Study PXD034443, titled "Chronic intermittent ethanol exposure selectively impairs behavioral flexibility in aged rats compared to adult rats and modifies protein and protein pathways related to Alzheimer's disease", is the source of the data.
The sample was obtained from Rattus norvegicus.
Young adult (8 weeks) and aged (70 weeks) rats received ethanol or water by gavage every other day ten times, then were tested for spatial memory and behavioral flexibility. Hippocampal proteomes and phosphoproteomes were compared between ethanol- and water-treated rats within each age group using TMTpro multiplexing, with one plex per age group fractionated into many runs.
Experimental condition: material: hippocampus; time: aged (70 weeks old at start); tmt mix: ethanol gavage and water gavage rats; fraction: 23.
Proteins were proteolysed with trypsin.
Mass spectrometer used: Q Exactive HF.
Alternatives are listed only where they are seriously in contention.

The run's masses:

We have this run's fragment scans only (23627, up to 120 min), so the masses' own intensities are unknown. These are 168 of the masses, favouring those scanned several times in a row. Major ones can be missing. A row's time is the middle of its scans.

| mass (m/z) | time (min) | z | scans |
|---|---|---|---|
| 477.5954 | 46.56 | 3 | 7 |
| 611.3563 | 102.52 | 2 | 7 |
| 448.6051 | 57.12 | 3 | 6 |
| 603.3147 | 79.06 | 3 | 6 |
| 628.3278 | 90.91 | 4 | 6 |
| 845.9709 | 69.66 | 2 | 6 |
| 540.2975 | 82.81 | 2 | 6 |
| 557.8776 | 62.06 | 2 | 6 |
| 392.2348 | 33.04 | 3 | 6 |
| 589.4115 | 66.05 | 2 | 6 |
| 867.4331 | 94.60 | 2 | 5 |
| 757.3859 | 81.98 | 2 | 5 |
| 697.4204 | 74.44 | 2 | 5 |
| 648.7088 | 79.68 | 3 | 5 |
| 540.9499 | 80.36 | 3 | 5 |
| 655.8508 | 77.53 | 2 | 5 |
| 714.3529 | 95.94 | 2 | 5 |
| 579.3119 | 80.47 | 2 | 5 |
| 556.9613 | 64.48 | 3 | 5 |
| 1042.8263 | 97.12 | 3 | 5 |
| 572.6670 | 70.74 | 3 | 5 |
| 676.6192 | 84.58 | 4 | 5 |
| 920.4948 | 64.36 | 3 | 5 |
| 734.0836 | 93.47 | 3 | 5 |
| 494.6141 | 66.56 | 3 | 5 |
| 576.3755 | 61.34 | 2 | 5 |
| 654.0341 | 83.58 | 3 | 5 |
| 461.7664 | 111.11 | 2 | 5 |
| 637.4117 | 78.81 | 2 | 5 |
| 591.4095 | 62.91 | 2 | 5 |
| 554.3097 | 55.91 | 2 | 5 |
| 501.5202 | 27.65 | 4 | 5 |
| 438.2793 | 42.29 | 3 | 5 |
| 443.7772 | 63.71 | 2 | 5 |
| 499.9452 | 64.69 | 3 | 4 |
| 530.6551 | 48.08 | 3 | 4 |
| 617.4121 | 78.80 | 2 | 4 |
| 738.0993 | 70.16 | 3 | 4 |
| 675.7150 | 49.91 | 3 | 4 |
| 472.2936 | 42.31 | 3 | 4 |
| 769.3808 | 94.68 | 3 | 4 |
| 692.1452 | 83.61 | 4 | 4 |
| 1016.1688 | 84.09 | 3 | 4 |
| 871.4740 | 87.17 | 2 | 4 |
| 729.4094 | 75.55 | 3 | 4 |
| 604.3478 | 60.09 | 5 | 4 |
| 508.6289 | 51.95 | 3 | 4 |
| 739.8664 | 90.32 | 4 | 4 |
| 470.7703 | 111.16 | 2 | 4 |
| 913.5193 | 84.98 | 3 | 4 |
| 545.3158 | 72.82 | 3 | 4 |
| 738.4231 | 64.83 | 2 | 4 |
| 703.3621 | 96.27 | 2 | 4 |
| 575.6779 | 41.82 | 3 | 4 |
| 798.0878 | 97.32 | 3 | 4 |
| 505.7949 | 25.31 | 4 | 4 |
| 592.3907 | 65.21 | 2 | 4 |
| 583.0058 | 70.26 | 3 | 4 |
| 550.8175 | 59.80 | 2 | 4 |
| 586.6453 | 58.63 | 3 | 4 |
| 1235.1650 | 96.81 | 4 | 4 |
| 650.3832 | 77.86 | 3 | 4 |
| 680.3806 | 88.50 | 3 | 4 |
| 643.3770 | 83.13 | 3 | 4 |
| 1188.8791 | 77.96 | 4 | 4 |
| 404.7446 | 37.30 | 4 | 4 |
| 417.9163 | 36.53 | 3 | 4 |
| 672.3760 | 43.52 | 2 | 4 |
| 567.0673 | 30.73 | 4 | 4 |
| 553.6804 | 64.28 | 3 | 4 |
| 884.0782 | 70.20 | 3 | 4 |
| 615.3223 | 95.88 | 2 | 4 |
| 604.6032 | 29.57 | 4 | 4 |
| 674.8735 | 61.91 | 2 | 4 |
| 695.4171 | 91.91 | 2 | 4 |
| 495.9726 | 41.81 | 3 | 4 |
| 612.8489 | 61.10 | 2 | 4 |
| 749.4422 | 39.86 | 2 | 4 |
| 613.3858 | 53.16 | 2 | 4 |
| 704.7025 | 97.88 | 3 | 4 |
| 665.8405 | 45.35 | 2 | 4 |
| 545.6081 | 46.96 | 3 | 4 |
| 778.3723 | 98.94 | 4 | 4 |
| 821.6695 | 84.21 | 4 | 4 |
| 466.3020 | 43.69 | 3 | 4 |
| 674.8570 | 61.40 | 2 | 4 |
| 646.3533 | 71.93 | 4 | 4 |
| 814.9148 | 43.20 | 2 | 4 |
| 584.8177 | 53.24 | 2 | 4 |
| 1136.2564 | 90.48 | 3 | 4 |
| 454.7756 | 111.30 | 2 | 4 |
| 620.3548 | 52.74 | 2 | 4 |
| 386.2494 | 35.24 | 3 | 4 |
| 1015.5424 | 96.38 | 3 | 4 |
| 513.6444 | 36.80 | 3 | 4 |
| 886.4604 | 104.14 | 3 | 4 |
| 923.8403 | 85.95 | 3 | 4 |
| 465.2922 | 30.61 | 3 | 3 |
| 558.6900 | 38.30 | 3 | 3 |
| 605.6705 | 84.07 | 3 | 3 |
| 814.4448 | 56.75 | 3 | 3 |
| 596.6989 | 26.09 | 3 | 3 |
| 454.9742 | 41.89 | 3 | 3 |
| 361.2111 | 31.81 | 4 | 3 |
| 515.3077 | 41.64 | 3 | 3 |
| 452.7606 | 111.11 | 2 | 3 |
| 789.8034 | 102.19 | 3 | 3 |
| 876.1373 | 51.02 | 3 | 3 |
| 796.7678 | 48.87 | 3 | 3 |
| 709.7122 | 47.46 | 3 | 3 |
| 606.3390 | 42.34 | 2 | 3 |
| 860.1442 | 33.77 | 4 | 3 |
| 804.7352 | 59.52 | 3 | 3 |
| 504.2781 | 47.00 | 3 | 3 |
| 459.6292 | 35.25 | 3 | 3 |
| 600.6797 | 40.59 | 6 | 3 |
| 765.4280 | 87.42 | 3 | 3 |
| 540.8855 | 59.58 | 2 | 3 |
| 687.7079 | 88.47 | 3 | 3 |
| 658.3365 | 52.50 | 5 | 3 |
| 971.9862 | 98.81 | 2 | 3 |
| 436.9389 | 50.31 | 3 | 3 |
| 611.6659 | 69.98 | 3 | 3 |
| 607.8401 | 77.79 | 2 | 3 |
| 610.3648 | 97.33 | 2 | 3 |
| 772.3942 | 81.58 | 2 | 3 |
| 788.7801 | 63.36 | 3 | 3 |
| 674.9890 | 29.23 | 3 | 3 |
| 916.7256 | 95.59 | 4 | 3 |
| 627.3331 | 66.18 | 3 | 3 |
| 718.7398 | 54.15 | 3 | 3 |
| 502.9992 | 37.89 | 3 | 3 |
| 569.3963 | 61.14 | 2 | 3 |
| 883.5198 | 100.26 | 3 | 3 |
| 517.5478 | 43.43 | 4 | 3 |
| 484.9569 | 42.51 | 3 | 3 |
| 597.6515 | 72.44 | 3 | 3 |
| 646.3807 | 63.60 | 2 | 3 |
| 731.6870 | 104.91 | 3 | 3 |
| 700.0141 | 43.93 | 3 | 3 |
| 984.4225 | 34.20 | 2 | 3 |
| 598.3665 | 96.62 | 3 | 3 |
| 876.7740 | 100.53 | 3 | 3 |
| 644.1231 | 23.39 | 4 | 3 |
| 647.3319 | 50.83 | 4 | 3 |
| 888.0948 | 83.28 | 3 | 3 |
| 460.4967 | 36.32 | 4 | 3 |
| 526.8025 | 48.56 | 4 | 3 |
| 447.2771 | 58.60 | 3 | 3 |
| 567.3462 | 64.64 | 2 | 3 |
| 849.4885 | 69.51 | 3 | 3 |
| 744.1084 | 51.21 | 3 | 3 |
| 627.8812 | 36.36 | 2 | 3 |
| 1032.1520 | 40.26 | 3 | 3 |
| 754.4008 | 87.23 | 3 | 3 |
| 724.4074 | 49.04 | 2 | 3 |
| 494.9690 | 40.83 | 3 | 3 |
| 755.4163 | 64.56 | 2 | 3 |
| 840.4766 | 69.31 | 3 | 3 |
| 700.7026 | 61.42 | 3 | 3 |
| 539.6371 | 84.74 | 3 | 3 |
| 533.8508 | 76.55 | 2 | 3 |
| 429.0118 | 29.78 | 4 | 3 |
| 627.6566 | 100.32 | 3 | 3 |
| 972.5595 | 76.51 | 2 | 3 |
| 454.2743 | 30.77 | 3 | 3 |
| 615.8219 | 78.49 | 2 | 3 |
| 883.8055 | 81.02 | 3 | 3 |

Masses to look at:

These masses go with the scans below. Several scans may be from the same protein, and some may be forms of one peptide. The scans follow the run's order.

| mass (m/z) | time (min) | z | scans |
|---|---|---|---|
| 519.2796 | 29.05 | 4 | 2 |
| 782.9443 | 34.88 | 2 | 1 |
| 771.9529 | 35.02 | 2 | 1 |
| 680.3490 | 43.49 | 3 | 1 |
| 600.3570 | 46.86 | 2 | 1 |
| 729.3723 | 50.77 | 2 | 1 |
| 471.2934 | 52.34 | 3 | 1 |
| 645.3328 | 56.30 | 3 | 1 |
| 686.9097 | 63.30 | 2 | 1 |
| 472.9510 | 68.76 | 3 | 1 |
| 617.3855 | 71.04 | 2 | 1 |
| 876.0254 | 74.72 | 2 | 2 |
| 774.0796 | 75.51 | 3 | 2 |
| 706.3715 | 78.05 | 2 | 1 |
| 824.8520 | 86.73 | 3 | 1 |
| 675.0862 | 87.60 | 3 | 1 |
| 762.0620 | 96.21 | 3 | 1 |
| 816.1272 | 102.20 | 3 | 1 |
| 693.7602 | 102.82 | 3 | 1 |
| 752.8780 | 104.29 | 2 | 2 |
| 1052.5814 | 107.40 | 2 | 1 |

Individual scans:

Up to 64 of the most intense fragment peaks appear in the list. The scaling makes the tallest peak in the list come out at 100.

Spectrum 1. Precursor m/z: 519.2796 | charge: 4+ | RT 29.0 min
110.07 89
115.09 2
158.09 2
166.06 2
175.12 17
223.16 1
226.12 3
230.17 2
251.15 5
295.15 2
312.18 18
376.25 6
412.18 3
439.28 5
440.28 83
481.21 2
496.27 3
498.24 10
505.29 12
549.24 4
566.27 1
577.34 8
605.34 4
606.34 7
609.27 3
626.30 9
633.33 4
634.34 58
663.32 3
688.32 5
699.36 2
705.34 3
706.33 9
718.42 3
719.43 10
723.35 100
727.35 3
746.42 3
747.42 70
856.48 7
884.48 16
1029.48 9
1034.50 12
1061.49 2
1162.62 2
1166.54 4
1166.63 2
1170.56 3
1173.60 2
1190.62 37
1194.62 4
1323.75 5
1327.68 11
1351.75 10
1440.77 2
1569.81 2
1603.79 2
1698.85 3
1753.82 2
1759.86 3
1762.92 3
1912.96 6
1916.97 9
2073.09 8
Interpreted peaks: no ion series assigned
Candidates, best first: unidentified

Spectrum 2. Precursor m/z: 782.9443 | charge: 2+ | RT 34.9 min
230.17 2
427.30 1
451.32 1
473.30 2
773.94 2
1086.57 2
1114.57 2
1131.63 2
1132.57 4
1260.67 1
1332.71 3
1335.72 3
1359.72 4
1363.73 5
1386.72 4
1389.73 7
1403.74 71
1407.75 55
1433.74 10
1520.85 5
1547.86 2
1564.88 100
Interpreted peaks: no ion series assigned
Candidates, best first: none found

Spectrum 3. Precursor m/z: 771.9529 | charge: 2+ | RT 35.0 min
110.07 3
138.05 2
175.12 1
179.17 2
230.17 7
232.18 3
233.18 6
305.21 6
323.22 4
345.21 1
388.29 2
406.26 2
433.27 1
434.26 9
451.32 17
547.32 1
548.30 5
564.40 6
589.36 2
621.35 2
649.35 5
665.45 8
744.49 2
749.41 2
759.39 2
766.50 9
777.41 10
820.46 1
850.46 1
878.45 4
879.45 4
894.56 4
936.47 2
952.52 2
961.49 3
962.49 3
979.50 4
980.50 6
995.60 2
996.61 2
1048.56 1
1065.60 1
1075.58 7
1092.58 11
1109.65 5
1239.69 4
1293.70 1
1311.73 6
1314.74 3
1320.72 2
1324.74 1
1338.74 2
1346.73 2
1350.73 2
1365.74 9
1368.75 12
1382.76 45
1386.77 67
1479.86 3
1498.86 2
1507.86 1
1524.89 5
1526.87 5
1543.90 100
Interpreted peaks:
y1+	451.32
y2+	564.40
y3+	665.45
y4+	766.50
y5+	894.56
y6+	995.60
y7+	1109.65
b1+	434.26
b2+	548.30
b3+	649.35
b4+	777.41
b5+	878.45
b6+	979.50
b7+	1092.58
b4-H2O+	759.39
b6-H2O+	961.49
a1+	406.26
a3+	621.35
a4+	749.41
a5+	850.46
whole tag	305.21
b5+ isotope	879.45
Candidates, best first:
* [+304.2071]-ENTQTTIK[+304.2071], probability 99%
Protein: Heterogeneous nuclear ribonucleoprotein K (Hnrnpk, P61980)

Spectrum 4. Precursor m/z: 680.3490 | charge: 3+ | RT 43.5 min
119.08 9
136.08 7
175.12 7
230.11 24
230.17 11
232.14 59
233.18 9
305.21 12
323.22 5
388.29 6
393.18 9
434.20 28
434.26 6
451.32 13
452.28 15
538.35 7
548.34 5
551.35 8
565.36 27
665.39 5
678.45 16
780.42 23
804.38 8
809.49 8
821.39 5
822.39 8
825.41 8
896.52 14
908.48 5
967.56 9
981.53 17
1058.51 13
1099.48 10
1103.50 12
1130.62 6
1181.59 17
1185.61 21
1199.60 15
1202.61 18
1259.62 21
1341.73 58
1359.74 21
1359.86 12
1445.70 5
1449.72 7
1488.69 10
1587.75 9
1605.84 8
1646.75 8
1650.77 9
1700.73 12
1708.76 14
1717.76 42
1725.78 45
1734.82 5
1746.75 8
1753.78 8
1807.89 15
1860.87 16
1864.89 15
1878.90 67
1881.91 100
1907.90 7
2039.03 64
Interpreted peaks:
y1+	175.12
y2+	232.14
y4+	434.20
y6+	981.53
y8+	1259.62
y10+	1488.69
y11+	1587.75
b1+	452.28
b2+	551.35
b3+	665.39
b4+	780.42
b6+	1058.51
b8+	1605.84
b10+	1807.89
precursor+	2039.03
immonium Y	136.08
whole tag	305.21
Candidates, best first:
* [+304.2071]-FVNDYDK[+304.2071]DSDGR, probability 99%
Protein: Reticulocalbin-2 (Rcn2, Q62703)

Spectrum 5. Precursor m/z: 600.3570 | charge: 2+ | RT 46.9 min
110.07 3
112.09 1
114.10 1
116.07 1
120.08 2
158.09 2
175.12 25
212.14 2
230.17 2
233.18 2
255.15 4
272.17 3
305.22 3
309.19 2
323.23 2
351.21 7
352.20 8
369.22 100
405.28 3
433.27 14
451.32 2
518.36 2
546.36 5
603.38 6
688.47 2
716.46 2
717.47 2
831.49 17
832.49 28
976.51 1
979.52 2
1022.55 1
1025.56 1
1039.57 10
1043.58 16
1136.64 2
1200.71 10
Interpreted peaks:
y1+	175.12
y2+	272.17
y3+	369.22
b1+	433.27
b2+	546.36
b3+	603.38
b4+	716.46
b5+	831.49
y1-NH3+	158.09
y2-NH3+	255.15
y3-H2O+	351.21
y3-NH3+	352.20
a1+	405.28
a2+	518.36
a4+	688.47
immonium R-NH3	112.09
whole tag	305.22
Candidates, best first:
* [+304.2071]-QIGIDPPR, probability 99%
Protein: 26S proteasome regulatory subunit 6B (Psmc4, Q63570)

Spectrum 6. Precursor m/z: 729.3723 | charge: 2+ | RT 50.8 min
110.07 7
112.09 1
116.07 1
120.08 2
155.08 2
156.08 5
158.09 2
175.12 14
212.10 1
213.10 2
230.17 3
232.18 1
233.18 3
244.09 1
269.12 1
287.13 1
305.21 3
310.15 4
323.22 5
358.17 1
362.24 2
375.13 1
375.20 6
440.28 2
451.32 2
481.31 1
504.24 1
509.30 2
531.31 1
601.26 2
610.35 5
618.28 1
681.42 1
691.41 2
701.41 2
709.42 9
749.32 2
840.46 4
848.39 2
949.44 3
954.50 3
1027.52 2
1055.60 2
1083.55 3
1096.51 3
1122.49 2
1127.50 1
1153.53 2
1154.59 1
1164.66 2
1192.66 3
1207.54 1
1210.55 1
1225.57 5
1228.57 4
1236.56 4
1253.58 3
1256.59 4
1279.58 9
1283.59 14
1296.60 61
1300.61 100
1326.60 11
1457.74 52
Interpreted peaks:
y1+	175.12
y3+	375.20
y4+	504.24
y5+	618.28
y6+	749.32
y7+	848.39
y8+	949.44
y9+	1096.51
b1+	362.24
b2+	509.30
b3+	610.35
b4+	709.42
b5+	840.46
b6+	954.50
b7+	1083.55
b8+	1154.59
y1-NH3+	158.09
y2-NH3+	287.13
y3-NH3+	358.17
y5-NH3+	601.26
b4-H2O+	691.41
a2+	481.31
a4+	681.42
precursor+	1457.74
immonium R-NH3	112.09
immonium F	120.08
whole tag	305.21
Candidates, best first:
* [+304.2071]-GFTVMNEAER, probability 99%
Protein: Choline-phosphate cytidylyltransferase B (Pcyt1b, Q9QZC4)

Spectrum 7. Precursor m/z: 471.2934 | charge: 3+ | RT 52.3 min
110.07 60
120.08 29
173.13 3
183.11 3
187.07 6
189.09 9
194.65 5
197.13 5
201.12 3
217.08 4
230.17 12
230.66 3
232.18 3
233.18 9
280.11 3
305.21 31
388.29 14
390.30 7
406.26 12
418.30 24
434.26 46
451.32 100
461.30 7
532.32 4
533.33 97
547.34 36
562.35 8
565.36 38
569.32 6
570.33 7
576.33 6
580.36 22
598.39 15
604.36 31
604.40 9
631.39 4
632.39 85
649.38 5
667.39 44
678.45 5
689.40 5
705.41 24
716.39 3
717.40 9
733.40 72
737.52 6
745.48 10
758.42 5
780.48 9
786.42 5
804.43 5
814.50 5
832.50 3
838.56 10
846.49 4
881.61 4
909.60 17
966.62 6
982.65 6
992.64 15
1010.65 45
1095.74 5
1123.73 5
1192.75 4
Interpreted peaks:
y1+	451.32
y2+	580.36
y3+	667.39
y4+	780.48
b1+	434.26
b2+	533.33
b3+	632.39
b4+	745.48
b5+	832.50
y2-H2O+	562.35
y3-H2O+	649.38
b5-H2O+	814.50
a1+	406.26
a3+	604.40
LS-CO internal	173.13
LS-H2O internal	183.11
SE-CO internal	189.09
LS internal	201.12
SE internal	217.08
whole tag	305.21
Candidates, best first:
* [+304.2071]-EVVLSEK[+304.2071], probability 90%

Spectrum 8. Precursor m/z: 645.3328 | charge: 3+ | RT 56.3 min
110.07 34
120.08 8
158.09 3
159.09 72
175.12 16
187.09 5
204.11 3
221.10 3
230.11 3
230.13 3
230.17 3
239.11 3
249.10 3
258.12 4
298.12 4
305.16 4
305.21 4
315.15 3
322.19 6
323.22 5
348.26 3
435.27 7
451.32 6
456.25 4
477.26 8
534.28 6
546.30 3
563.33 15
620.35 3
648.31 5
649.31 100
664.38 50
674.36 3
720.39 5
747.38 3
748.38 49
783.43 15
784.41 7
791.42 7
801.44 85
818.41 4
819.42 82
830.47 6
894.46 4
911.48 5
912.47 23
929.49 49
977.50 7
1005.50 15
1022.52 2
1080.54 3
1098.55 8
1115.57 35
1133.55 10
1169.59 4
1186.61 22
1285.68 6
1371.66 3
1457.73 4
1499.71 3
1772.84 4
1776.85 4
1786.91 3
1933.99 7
Interpreted peaks:
y1+	175.12
y2+	322.19
y3+	435.27
y4+	563.33
y5+	664.38
y6+	801.44
y7+	929.49
y8+	1115.57
y9+	1186.61
y10+	1285.68
y12+	1457.73
b2+	477.26
b3+	534.28
b4+	649.31
b5+	748.38
b6+	819.42
b7+	1005.50
b8+	1133.55
b10+	1371.66
b11+	1499.71
y1-NH3+	158.09
y2-NH3+	305.16
y4-NH3+	546.30
y6-H2O+	783.43
y6-NH3+	784.41
y7-H2O+	911.48
y7-NH3+	912.47
y7-H2O++	456.25
y8-NH3+	1098.55
y9-NH3+	1169.59
a5+	720.39
a6+	791.42
a7+	977.50
precursor+	1933.99
HT-H2O internal	221.10
TQ internal	230.11
AW-CO internal	230.13
HT internal	239.11
AW internal	258.12
WQ internal	315.15
immonium H	110.07
immonium F	120.08
immonium W	159.09
whole tag	305.21
Candidates, best first:
* [+304.2071]-GDGDVAWQHTQLFR, probability 99%
Protein: Peptide-N(4)-(N-acetyl-beta-glucosaminyl)asparagine amidase (Ngly1, Q5XI55)

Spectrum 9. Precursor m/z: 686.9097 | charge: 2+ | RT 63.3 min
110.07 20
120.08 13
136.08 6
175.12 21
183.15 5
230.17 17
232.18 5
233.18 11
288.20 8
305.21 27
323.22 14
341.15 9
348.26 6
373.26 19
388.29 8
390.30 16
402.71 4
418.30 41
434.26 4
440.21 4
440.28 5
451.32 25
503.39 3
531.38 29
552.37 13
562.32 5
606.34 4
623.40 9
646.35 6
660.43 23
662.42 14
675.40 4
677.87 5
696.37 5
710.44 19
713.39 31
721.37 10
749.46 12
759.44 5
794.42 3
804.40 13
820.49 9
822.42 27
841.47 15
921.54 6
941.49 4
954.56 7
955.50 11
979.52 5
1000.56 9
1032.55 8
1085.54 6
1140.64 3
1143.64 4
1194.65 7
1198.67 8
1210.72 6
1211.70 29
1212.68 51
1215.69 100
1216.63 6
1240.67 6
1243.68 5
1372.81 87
Interpreted peaks:
y1+	175.12
y3+	373.26
y6+	713.39
b1+	418.30
b2+	531.38
b3+	660.43
b6+	1000.56
y6-NH3+	696.37
a1+	390.30
a2+	503.39
precursor+	1372.81
PQD internal	341.15
PQDV internal	440.21
whole tag	305.21
Candidates, best first:
* [+304.2071]-ILEPQDVVR, probability 98%
Protein: UbiA prenyltransferase domain-containing protein 1 (Ubiad1, D3ZG27)
Probably co-isolated: [+304.2071]-LLMSATK[+304.2071], charge 2, m/z 686.43; its peaks: y1+ 451.32, y2+ 552.37, y3+ 623.40, b3+ 662.42, y4+ 710.44, b4+ 749.46, b5+ 820.49, y5+ 841.47, b6+ 921.54, y6+ 954.56

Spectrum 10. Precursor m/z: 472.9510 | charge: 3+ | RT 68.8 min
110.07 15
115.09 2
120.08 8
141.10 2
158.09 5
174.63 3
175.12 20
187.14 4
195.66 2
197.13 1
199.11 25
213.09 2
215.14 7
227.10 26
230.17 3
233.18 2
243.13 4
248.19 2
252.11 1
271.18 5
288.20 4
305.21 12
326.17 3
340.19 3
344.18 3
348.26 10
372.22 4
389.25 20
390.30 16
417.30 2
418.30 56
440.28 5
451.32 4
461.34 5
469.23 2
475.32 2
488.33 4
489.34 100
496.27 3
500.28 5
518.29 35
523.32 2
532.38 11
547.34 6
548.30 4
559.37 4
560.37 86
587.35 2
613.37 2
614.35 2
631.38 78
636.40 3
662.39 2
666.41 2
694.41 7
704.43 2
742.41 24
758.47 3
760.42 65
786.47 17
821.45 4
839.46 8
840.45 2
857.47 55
Interpreted peaks:
y1+	175.12
y2+	288.20
y3+	389.25
y4+	518.29
y5+	631.38
y6+	760.42
y7+	857.47
b1+	418.30
b2+	489.34
b3+	560.37
b5+	786.47
y1-NH3+	158.09
y2-NH3+	271.18
y3-NH3+	372.22
y4-H2O+	500.28
y5-H2O+	613.37
y5-NH3+	614.35
y6-H2O+	742.41
y7-H2O+	839.46
y7-NH3+	840.45
a1+	390.30
a2+	461.34
a3+	532.38
a5+	758.47
TL-CO internal	187.14
TL-H2O internal	197.13
PE-CO internal	199.11
TL internal	215.14
PE internal	227.10
EL internal	243.13
LET-H2O internal	326.17
PEL internal	340.19
LET internal	344.18
PELE internal	469.23
whole tag	305.21
Candidates, best first:
* [+304.2071]-IAAPELETLR, probability 99%
Protein: Protein associated with LIN7 2, MAGUK p55 family member (Pals2, B5DFE0)

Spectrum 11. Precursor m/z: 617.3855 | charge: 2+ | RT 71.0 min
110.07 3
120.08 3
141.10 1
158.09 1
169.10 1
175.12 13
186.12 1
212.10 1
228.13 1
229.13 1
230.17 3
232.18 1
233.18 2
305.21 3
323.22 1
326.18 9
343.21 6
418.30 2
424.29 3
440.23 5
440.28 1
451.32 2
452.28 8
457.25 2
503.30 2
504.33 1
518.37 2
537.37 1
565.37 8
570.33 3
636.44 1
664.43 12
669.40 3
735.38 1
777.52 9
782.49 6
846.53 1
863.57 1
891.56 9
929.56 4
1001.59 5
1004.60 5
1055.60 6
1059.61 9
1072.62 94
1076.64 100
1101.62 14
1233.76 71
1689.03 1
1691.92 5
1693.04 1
Interpreted peaks:
y1+	175.12
y3+	343.21
y4+	457.25
y4++	229.13
y5+	570.33
y6+	669.40
y7+	782.49
b1+	452.28
b2+	565.37
b3+	664.43
b4+	777.52
b5+	891.56
y1-NH3+	158.09
y3-NH3+	326.18
y4-NH3+	440.23
a1+	424.29
a2+	537.37
a3+	636.44
a5+	863.57
precursor+	1233.76
immonium F	120.08
whole tag	305.21
Candidates, best first:
* [+304.2071]-FIVLNPAR, probability 99%
Protein: Protein associated with LIN7 2, MAGUK p55 family member (Pals2, B5DFE0)

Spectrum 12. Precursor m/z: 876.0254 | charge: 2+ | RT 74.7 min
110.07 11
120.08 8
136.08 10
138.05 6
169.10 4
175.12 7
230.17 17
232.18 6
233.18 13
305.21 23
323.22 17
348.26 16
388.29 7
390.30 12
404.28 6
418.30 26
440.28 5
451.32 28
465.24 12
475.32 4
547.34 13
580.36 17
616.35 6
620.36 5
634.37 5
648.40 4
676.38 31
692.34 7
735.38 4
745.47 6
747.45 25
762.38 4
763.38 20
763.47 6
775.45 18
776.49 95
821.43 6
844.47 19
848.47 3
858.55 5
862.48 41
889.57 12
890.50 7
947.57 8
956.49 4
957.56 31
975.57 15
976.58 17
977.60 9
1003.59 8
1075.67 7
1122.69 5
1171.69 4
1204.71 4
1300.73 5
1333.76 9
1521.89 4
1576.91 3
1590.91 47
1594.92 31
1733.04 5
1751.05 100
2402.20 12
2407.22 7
Interpreted peaks:
y1+	451.32
y2+	580.36
y4+	776.49
y5+	889.57
y7+	1075.67
y8+	1204.71
y9+	1333.76
b1+	418.30
b2+	547.34
b3+	676.38
b4+	775.45
b5+	862.48
b6+	975.57
b8+	1171.69
b9+	1300.73
b5-H2O+	844.47
b6-H2O+	957.56
a1+	390.30
a3+	648.40
a4+	747.45
a6+	947.57
precursor+	1751.05
whole tag	305.21
b6+ isotope	976.58
Candidates, best first:
* [+304.2071]-IEEVSLPVEK[+304.2071], probability 99%
Protein: Protein arginine N-methyltransferase 3 (Prmt3, O70467)

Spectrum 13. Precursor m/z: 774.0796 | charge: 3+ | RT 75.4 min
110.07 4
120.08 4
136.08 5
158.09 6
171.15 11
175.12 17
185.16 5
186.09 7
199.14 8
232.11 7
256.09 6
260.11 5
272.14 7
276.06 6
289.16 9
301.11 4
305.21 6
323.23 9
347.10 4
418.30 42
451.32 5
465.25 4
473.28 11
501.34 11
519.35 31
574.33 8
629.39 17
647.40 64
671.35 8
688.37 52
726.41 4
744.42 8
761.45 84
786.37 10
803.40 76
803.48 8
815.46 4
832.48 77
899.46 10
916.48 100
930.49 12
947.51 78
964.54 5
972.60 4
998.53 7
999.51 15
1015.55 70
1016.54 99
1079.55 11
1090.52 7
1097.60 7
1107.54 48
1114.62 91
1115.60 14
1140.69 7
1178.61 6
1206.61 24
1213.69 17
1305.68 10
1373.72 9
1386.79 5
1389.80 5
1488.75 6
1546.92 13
Interpreted peaks:
y1+	175.12
y2+	289.16
y4+	473.28
y5+	574.33
y6+	688.37
y7+	803.40
y8+	916.48
y9+	1015.55
y10+	1114.62
y11+	1213.69
y12+	1373.72
y13+	1488.75
b1+	418.30
b2+	519.35
b3+	647.40
b4+	761.45
b5+	832.48
b6+	947.51
b7+	1107.54
b8+	1206.61
b9+	1305.68
y1-NH3+	158.09
y2-NH3+	272.14
y6-NH3+	671.35
y7-NH3+	786.37
y8-NH3+	899.46
y9-NH3+	998.53
y10-NH3+	1097.60
b2-H2O+	501.34
b3-H2O+	629.39
b4-NH3+	744.42
b5-NH3+	815.46
b6-NH3+	930.49
b7-NH3+	1090.52
a7+	1079.55
a8+	1178.61
VV-CO internal	171.15
NA internal	186.09
VV internal	199.14
C[+57.0215]V-CO internal	232.11
C[+57.0215]V internal	260.11
DC[+57.0215] internal	276.06
NAD internal	301.11
ADC[+57.0215] internal	347.10
whole tag	305.21
Candidates, best first:
* [+304.2071]-LTQNADC[+57.0215]VVVLDNTALNR, probability 99%
Protein: Tubulin gamma chain (Tubg2, A0A8I6A8A1)

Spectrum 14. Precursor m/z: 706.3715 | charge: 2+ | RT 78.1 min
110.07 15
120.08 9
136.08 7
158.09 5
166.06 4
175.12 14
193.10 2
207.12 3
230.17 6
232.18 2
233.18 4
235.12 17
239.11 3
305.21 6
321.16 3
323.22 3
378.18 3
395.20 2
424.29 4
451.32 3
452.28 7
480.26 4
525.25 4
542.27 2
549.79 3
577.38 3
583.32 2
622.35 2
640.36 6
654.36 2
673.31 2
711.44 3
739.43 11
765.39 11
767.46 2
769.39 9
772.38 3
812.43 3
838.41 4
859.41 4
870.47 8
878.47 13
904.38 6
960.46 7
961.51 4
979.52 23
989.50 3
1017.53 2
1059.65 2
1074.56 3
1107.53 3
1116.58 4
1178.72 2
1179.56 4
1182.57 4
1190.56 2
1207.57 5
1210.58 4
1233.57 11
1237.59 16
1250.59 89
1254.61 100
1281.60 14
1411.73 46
Interpreted peaks:
y1+	175.12
y3+	395.20
y4+	542.27
y5+	673.31
y6+	772.38
y7+	859.41
y8+	960.46
b1+	452.28
b3+	640.36
b4+	739.43
b5+	870.47
b6+	1017.53
b7+	1074.56
y1-NH3+	158.09
y2-NH3+	321.16
y3-NH3+	378.18
y4-NH3+	525.25
b3-H2O+	622.35
a1+	424.29
a4+	711.44
precursor+	1411.73
immonium F	120.08
immonium Y	136.08
whole tag	305.21
Candidates, best first:
* [+304.2071]-FTSVMFGYR, probability 99%
Protein: Phospholipase ABHD3 (Abhd3, D4A3D4)

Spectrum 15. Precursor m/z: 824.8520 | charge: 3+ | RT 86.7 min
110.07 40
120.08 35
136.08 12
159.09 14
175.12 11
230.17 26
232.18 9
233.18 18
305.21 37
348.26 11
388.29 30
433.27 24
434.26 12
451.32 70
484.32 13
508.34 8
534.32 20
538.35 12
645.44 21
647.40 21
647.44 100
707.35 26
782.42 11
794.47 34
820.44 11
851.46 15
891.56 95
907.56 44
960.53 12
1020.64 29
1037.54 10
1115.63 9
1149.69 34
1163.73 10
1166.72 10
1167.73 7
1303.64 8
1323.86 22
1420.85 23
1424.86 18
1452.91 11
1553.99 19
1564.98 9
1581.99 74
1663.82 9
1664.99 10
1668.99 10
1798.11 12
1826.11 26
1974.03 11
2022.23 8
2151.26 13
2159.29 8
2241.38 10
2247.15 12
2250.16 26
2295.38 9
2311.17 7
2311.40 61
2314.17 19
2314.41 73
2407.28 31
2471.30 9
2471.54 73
Interpreted peaks:
y1+	451.32
y3+	647.44
y5+	891.56
y6+	1323.86
y7+	1452.91
b1+	433.27
b2+	534.32
b3+	647.40
b4+	794.47
b5+	907.56
b6+	1020.64
b7+	1149.69
b8+	1581.99
b10+	1826.11
b12+	2022.23
a8+	1553.99
a10+	1798.11
immonium F	120.08
whole tag	305.21
Candidates, best first:
* [+304.2071]-QTIFLLEK[+304.2071]PFPVK[+304.2071], probability 99%
Protein: Protein arginine N-methyltransferase 3 (Prmt3, O70467)

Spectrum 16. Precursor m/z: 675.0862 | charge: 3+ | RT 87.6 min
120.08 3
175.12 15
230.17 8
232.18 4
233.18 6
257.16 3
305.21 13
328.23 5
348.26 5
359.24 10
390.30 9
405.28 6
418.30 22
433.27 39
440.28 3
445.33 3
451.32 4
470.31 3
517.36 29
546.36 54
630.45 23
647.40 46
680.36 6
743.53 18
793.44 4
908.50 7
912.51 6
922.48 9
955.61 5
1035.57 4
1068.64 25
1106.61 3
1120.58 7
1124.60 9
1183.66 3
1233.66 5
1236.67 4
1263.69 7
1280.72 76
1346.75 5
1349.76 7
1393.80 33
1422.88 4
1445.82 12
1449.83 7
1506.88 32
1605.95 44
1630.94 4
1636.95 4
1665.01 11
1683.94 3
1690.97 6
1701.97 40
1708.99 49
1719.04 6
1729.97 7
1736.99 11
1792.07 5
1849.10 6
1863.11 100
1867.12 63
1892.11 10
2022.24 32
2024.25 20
Interpreted peaks: no ion series assigned
Candidates, best first: not identified

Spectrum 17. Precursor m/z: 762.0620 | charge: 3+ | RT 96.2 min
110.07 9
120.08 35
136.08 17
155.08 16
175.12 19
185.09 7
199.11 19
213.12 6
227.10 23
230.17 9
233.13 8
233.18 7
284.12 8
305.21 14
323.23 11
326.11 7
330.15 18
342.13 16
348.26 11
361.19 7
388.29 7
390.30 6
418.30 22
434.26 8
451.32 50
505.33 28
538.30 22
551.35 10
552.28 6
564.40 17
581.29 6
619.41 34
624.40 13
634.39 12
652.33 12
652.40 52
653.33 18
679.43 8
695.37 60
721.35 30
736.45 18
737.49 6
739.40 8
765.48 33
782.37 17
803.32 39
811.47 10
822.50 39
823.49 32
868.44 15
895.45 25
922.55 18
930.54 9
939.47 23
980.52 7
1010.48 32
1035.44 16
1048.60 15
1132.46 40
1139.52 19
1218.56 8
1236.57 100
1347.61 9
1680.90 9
Interpreted peaks:
y1+	175.12
y4+	538.30
y5+	653.33
y6+	782.37
y7+	895.45
y8+	1010.48
y9+	1139.52
y10+	1236.57
b1+	418.30
b2+	505.33
b3+	652.40
b4+	765.48
b5+	822.50
b7+	1048.60
y10-H2O+	1218.56
y11-H2O+	1347.61
b3-H2O+	634.39
a1+	390.30
a3+	624.40
a4+	737.49
GP internal	155.08
PE-CO internal	199.11
PE internal	227.10
GPE internal	284.12
PED internal	342.13
immonium F	120.08
immonium Y	136.08
whole tag	305.21
Candidates, best first:
* [+304.2071]-LSFLGPEPEDLEDLYSR, probability 99%
Protein: 26S proteasome regulatory subunit 6B (Psmc4, Q63570)

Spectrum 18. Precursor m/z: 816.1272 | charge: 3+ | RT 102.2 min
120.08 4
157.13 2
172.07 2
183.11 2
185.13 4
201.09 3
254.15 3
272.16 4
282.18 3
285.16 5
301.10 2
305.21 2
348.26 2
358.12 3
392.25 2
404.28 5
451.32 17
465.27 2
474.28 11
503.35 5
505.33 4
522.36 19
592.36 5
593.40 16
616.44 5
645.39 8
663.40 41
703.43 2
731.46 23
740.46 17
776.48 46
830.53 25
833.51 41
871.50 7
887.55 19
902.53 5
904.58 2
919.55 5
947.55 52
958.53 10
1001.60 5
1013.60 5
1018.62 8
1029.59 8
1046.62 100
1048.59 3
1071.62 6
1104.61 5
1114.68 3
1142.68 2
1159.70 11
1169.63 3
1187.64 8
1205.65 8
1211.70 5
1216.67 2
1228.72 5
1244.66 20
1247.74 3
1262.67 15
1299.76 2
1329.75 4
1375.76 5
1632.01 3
Interpreted peaks:
y1+	451.32
y2+	522.36
y3+	593.40
y4+	740.46
y5+	871.50
y6+	958.53
y7+	1071.62
b1+	404.28
b2+	503.35
b3+	616.44
b4+	731.46
b5+	830.53
b6+	887.55
b8+	1104.61
b9+	1205.65
b10+	1262.67
b11+	1375.76
y2-NH3+	505.33
b9-H2O+	1187.64
b10-H2O+	1244.66
TGI-H2O internal	254.15
TGI internal	272.16
immonium F	120.08
whole tag	305.21
Candidates, best first:
* [+304.2071]-VVLDVGC[+57.0215]GTGILSMFAAK[+304.2071], probability 99%
Protein: Protein arginine N-methyltransferase 3 (Prmt3, O70467)

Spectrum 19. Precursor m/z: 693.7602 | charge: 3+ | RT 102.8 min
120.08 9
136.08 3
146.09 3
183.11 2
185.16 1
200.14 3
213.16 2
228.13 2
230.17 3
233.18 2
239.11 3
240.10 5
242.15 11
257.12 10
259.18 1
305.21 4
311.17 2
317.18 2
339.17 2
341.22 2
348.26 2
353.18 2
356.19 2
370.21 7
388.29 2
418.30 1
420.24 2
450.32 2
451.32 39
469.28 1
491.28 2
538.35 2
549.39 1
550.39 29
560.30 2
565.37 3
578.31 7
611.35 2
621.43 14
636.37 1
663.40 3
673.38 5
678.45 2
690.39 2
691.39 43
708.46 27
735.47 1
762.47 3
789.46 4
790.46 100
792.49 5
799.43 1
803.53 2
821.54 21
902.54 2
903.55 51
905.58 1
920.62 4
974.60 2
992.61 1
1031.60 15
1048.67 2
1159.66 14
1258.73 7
Interpreted peaks:
y1+	451.32
y2+	550.39
y3+	621.43
y4+	708.46
y5+	821.54
y6+	920.62
y7+	1048.67
b1+	420.24
b2+	491.28
b3+	578.31
b4+	691.39
b5+	790.46
b6+	903.55
b7+	1031.60
b8+	1159.66
b9+	1258.73
y5-H2O+	803.53
b3-H2O+	560.30
b4-H2O+	673.38
a4+	663.40
a5+	762.47
LV-CO internal	185.16
QV-CO internal	200.14
LV internal	213.16
QV internal	228.13
IQ internal	242.15
QQ internal	257.12
VIQ internal	341.22
QQV internal	356.19
IQQ internal	370.21
VIQQ internal	469.28
whole tag	305.21
Candidates, best first:
* [+304.2071]-DASLVIQQVLSAVK[+304.2071], probability 99%
Protein: Calcium/calmodulin-dependent protein kinase type 1G (Camk1g, Q7TNJ7)

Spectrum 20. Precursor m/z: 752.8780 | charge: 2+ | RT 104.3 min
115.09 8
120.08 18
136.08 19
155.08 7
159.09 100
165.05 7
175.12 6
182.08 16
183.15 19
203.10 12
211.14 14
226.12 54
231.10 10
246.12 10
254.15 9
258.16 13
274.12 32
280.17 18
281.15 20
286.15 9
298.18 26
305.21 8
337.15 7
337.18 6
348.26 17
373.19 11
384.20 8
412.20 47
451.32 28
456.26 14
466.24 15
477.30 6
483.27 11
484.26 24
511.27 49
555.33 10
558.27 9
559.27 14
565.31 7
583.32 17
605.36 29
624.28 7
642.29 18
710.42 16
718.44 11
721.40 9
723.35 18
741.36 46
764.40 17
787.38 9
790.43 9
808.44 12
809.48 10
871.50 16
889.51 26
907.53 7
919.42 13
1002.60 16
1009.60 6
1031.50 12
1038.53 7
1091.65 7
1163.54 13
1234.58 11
Interpreted peaks:
y1+	182.08
y2+	281.15
y6+	764.40
b2+	231.10
b5+	642.29
b6+	741.36
b9+	1038.53
b5-H2O+	624.28
b6-H2O+	723.35
a2+	203.10
PIS-H2O internal	280.17
PIS internal	298.18
SWV internal	373.19
PQW internal	412.20
PISW internal	484.26
PQWV internal	511.27
PISWV internal	583.32
PQWVPI internal	721.40
immonium Y	136.08
immonium W	159.09
Candidates, best first:
* TEPQWVPISWVY, probability 99%
Protein: Protein associated with LIN7 2, MAGUK p55 family member (Pals2, B5DFE0)

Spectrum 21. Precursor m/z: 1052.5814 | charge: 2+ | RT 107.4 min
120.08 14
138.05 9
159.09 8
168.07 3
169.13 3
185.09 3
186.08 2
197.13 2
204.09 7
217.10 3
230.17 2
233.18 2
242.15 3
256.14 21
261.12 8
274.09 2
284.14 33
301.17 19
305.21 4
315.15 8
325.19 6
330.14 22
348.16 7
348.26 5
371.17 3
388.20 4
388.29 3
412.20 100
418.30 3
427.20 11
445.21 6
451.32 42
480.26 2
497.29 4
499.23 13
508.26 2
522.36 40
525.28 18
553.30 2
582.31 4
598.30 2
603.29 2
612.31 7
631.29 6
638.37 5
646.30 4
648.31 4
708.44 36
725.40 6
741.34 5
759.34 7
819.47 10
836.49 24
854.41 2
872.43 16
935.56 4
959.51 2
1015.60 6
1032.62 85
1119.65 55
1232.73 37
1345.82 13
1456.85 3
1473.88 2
Interpreted peaks:
y1+	451.32
y2+	522.36
y3+	708.44
y4+	836.49
y5+	935.56
y6+	1032.62
y7+	1119.65
y8+	1232.73
y9+	1345.82
y10+	1473.88
b2+	261.12
b3+	348.16
b4+	445.21
b5+	631.29
b6+	759.34
b7+	872.43
y4-NH3+	819.47
y6-NH3+	1015.60
y10-NH3+	1456.85
b3-H2O+	330.14
b4-H2O+	427.20
b6-H2O+	741.34
b7-H2O+	854.41
a5+	603.29
PV-CO internal	169.13
SP internal	185.09
PV internal	197.13
QI internal	242.15
PW-CO internal	256.14
PW internal	284.14
WQ internal	315.15
PVQ internal	325.19
SPW internal	371.17
PWQ internal	412.20
SPWQ internal	499.23
PWQI internal	525.28
PVQWA internal	582.31
PWQIL internal	638.37
PWQILS internal	725.40
immonium F	120.08
immonium W	159.09
whole tag	305.21
Candidates, best first:
* [+42.0106]-AFSPWQILSPVQWAK[+304.2071], probability 99%
Protein: Transforming, acidic coiled-coil containing protein 1 (Tacc1, A0A0G2K9K2)

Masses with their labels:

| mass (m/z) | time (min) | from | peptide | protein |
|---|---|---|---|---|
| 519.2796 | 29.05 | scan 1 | unassigned | - |
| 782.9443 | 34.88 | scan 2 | unassigned | - |
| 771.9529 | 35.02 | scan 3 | [+304.2071]-ENTQTTIK[+304.2071] | Hnrnpk |
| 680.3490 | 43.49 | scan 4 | [+304.2071]-FVNDYDK[+304.2071]DSDGR | Rcn2 |
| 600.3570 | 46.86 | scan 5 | [+304.2071]-QIGIDPPR | Psmc4 |
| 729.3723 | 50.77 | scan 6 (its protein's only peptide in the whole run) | [+304.2071]-GFTVMNEAER | Pcyt1b (rests on one peptide) |
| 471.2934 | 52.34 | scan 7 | [+304.2071]-EVVLSEK[+304.2071] | - |
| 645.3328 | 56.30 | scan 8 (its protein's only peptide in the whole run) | [+304.2071]-GDGDVAWQHTQLFR | Ngly1 (rests on one peptide) |
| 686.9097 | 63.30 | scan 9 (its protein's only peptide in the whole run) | [+304.2071]-ILEPQDVVR | Ubiad1 (rests on one peptide) |
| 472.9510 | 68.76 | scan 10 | [+304.2071]-IAAPELETLR | Pals2 |
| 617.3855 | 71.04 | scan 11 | [+304.2071]-FIVLNPAR | Pals2 |
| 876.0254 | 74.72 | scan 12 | [+304.2071]-IEEVSLPVEK[+304.2071] | Prmt3 |
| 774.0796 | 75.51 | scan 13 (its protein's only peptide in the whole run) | [+304.2071]-LTQNADC[+57.0215]VVVLDNTALNR | Tubg2 (rests on one peptide) |
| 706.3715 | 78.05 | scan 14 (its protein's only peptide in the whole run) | [+304.2071]-FTSVMFGYR | Abhd3 (rests on one peptide) |
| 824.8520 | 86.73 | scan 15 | [+304.2071]-QTIFLLEK[+304.2071]PFPVK[+304.2071] | Prmt3 |
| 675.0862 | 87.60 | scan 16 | unassigned | - |
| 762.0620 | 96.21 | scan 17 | [+304.2071]-LSFLGPEPEDLEDLYSR | Psmc4 |
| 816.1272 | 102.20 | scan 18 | [+304.2071]-VVLDVGC[+57.0215]GTGILSMFAAK[+304.2071] | Prmt3 |
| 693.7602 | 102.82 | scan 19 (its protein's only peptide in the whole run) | [+304.2071]-DASLVIQQVLSAVK[+304.2071] | Camk1g (rests on one peptide) |
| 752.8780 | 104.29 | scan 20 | TEPQWVPISWVY | Pals2 |
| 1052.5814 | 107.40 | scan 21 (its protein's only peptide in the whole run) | [+42.0106]-AFSPWQILSPVQWAK[+304.2071] | Tacc1 (rests on one peptide) |

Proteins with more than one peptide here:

- Scans 5 and 17: 2 peptides of 26S proteasome regulatory subunit 6B (Psmc4, Q63570). These scans cover residues 27-43 and 193-200 of its 418 residues.
- Scans 10, 11 and 20: 3 peptides of Protein associated with LIN7 2, MAGUK p55 family member (Pals2, B5DFE0). These scans cover residues 384-391, 482-491 and 555-566 of its 566 residues.
- Scans 12, 15 and 18: 3 peptides of Protein arginine N-methyltransferase 3 (Prmt3, O70467). These scans cover residues 255-272, 310-319 and 479-491 of its 528 residues.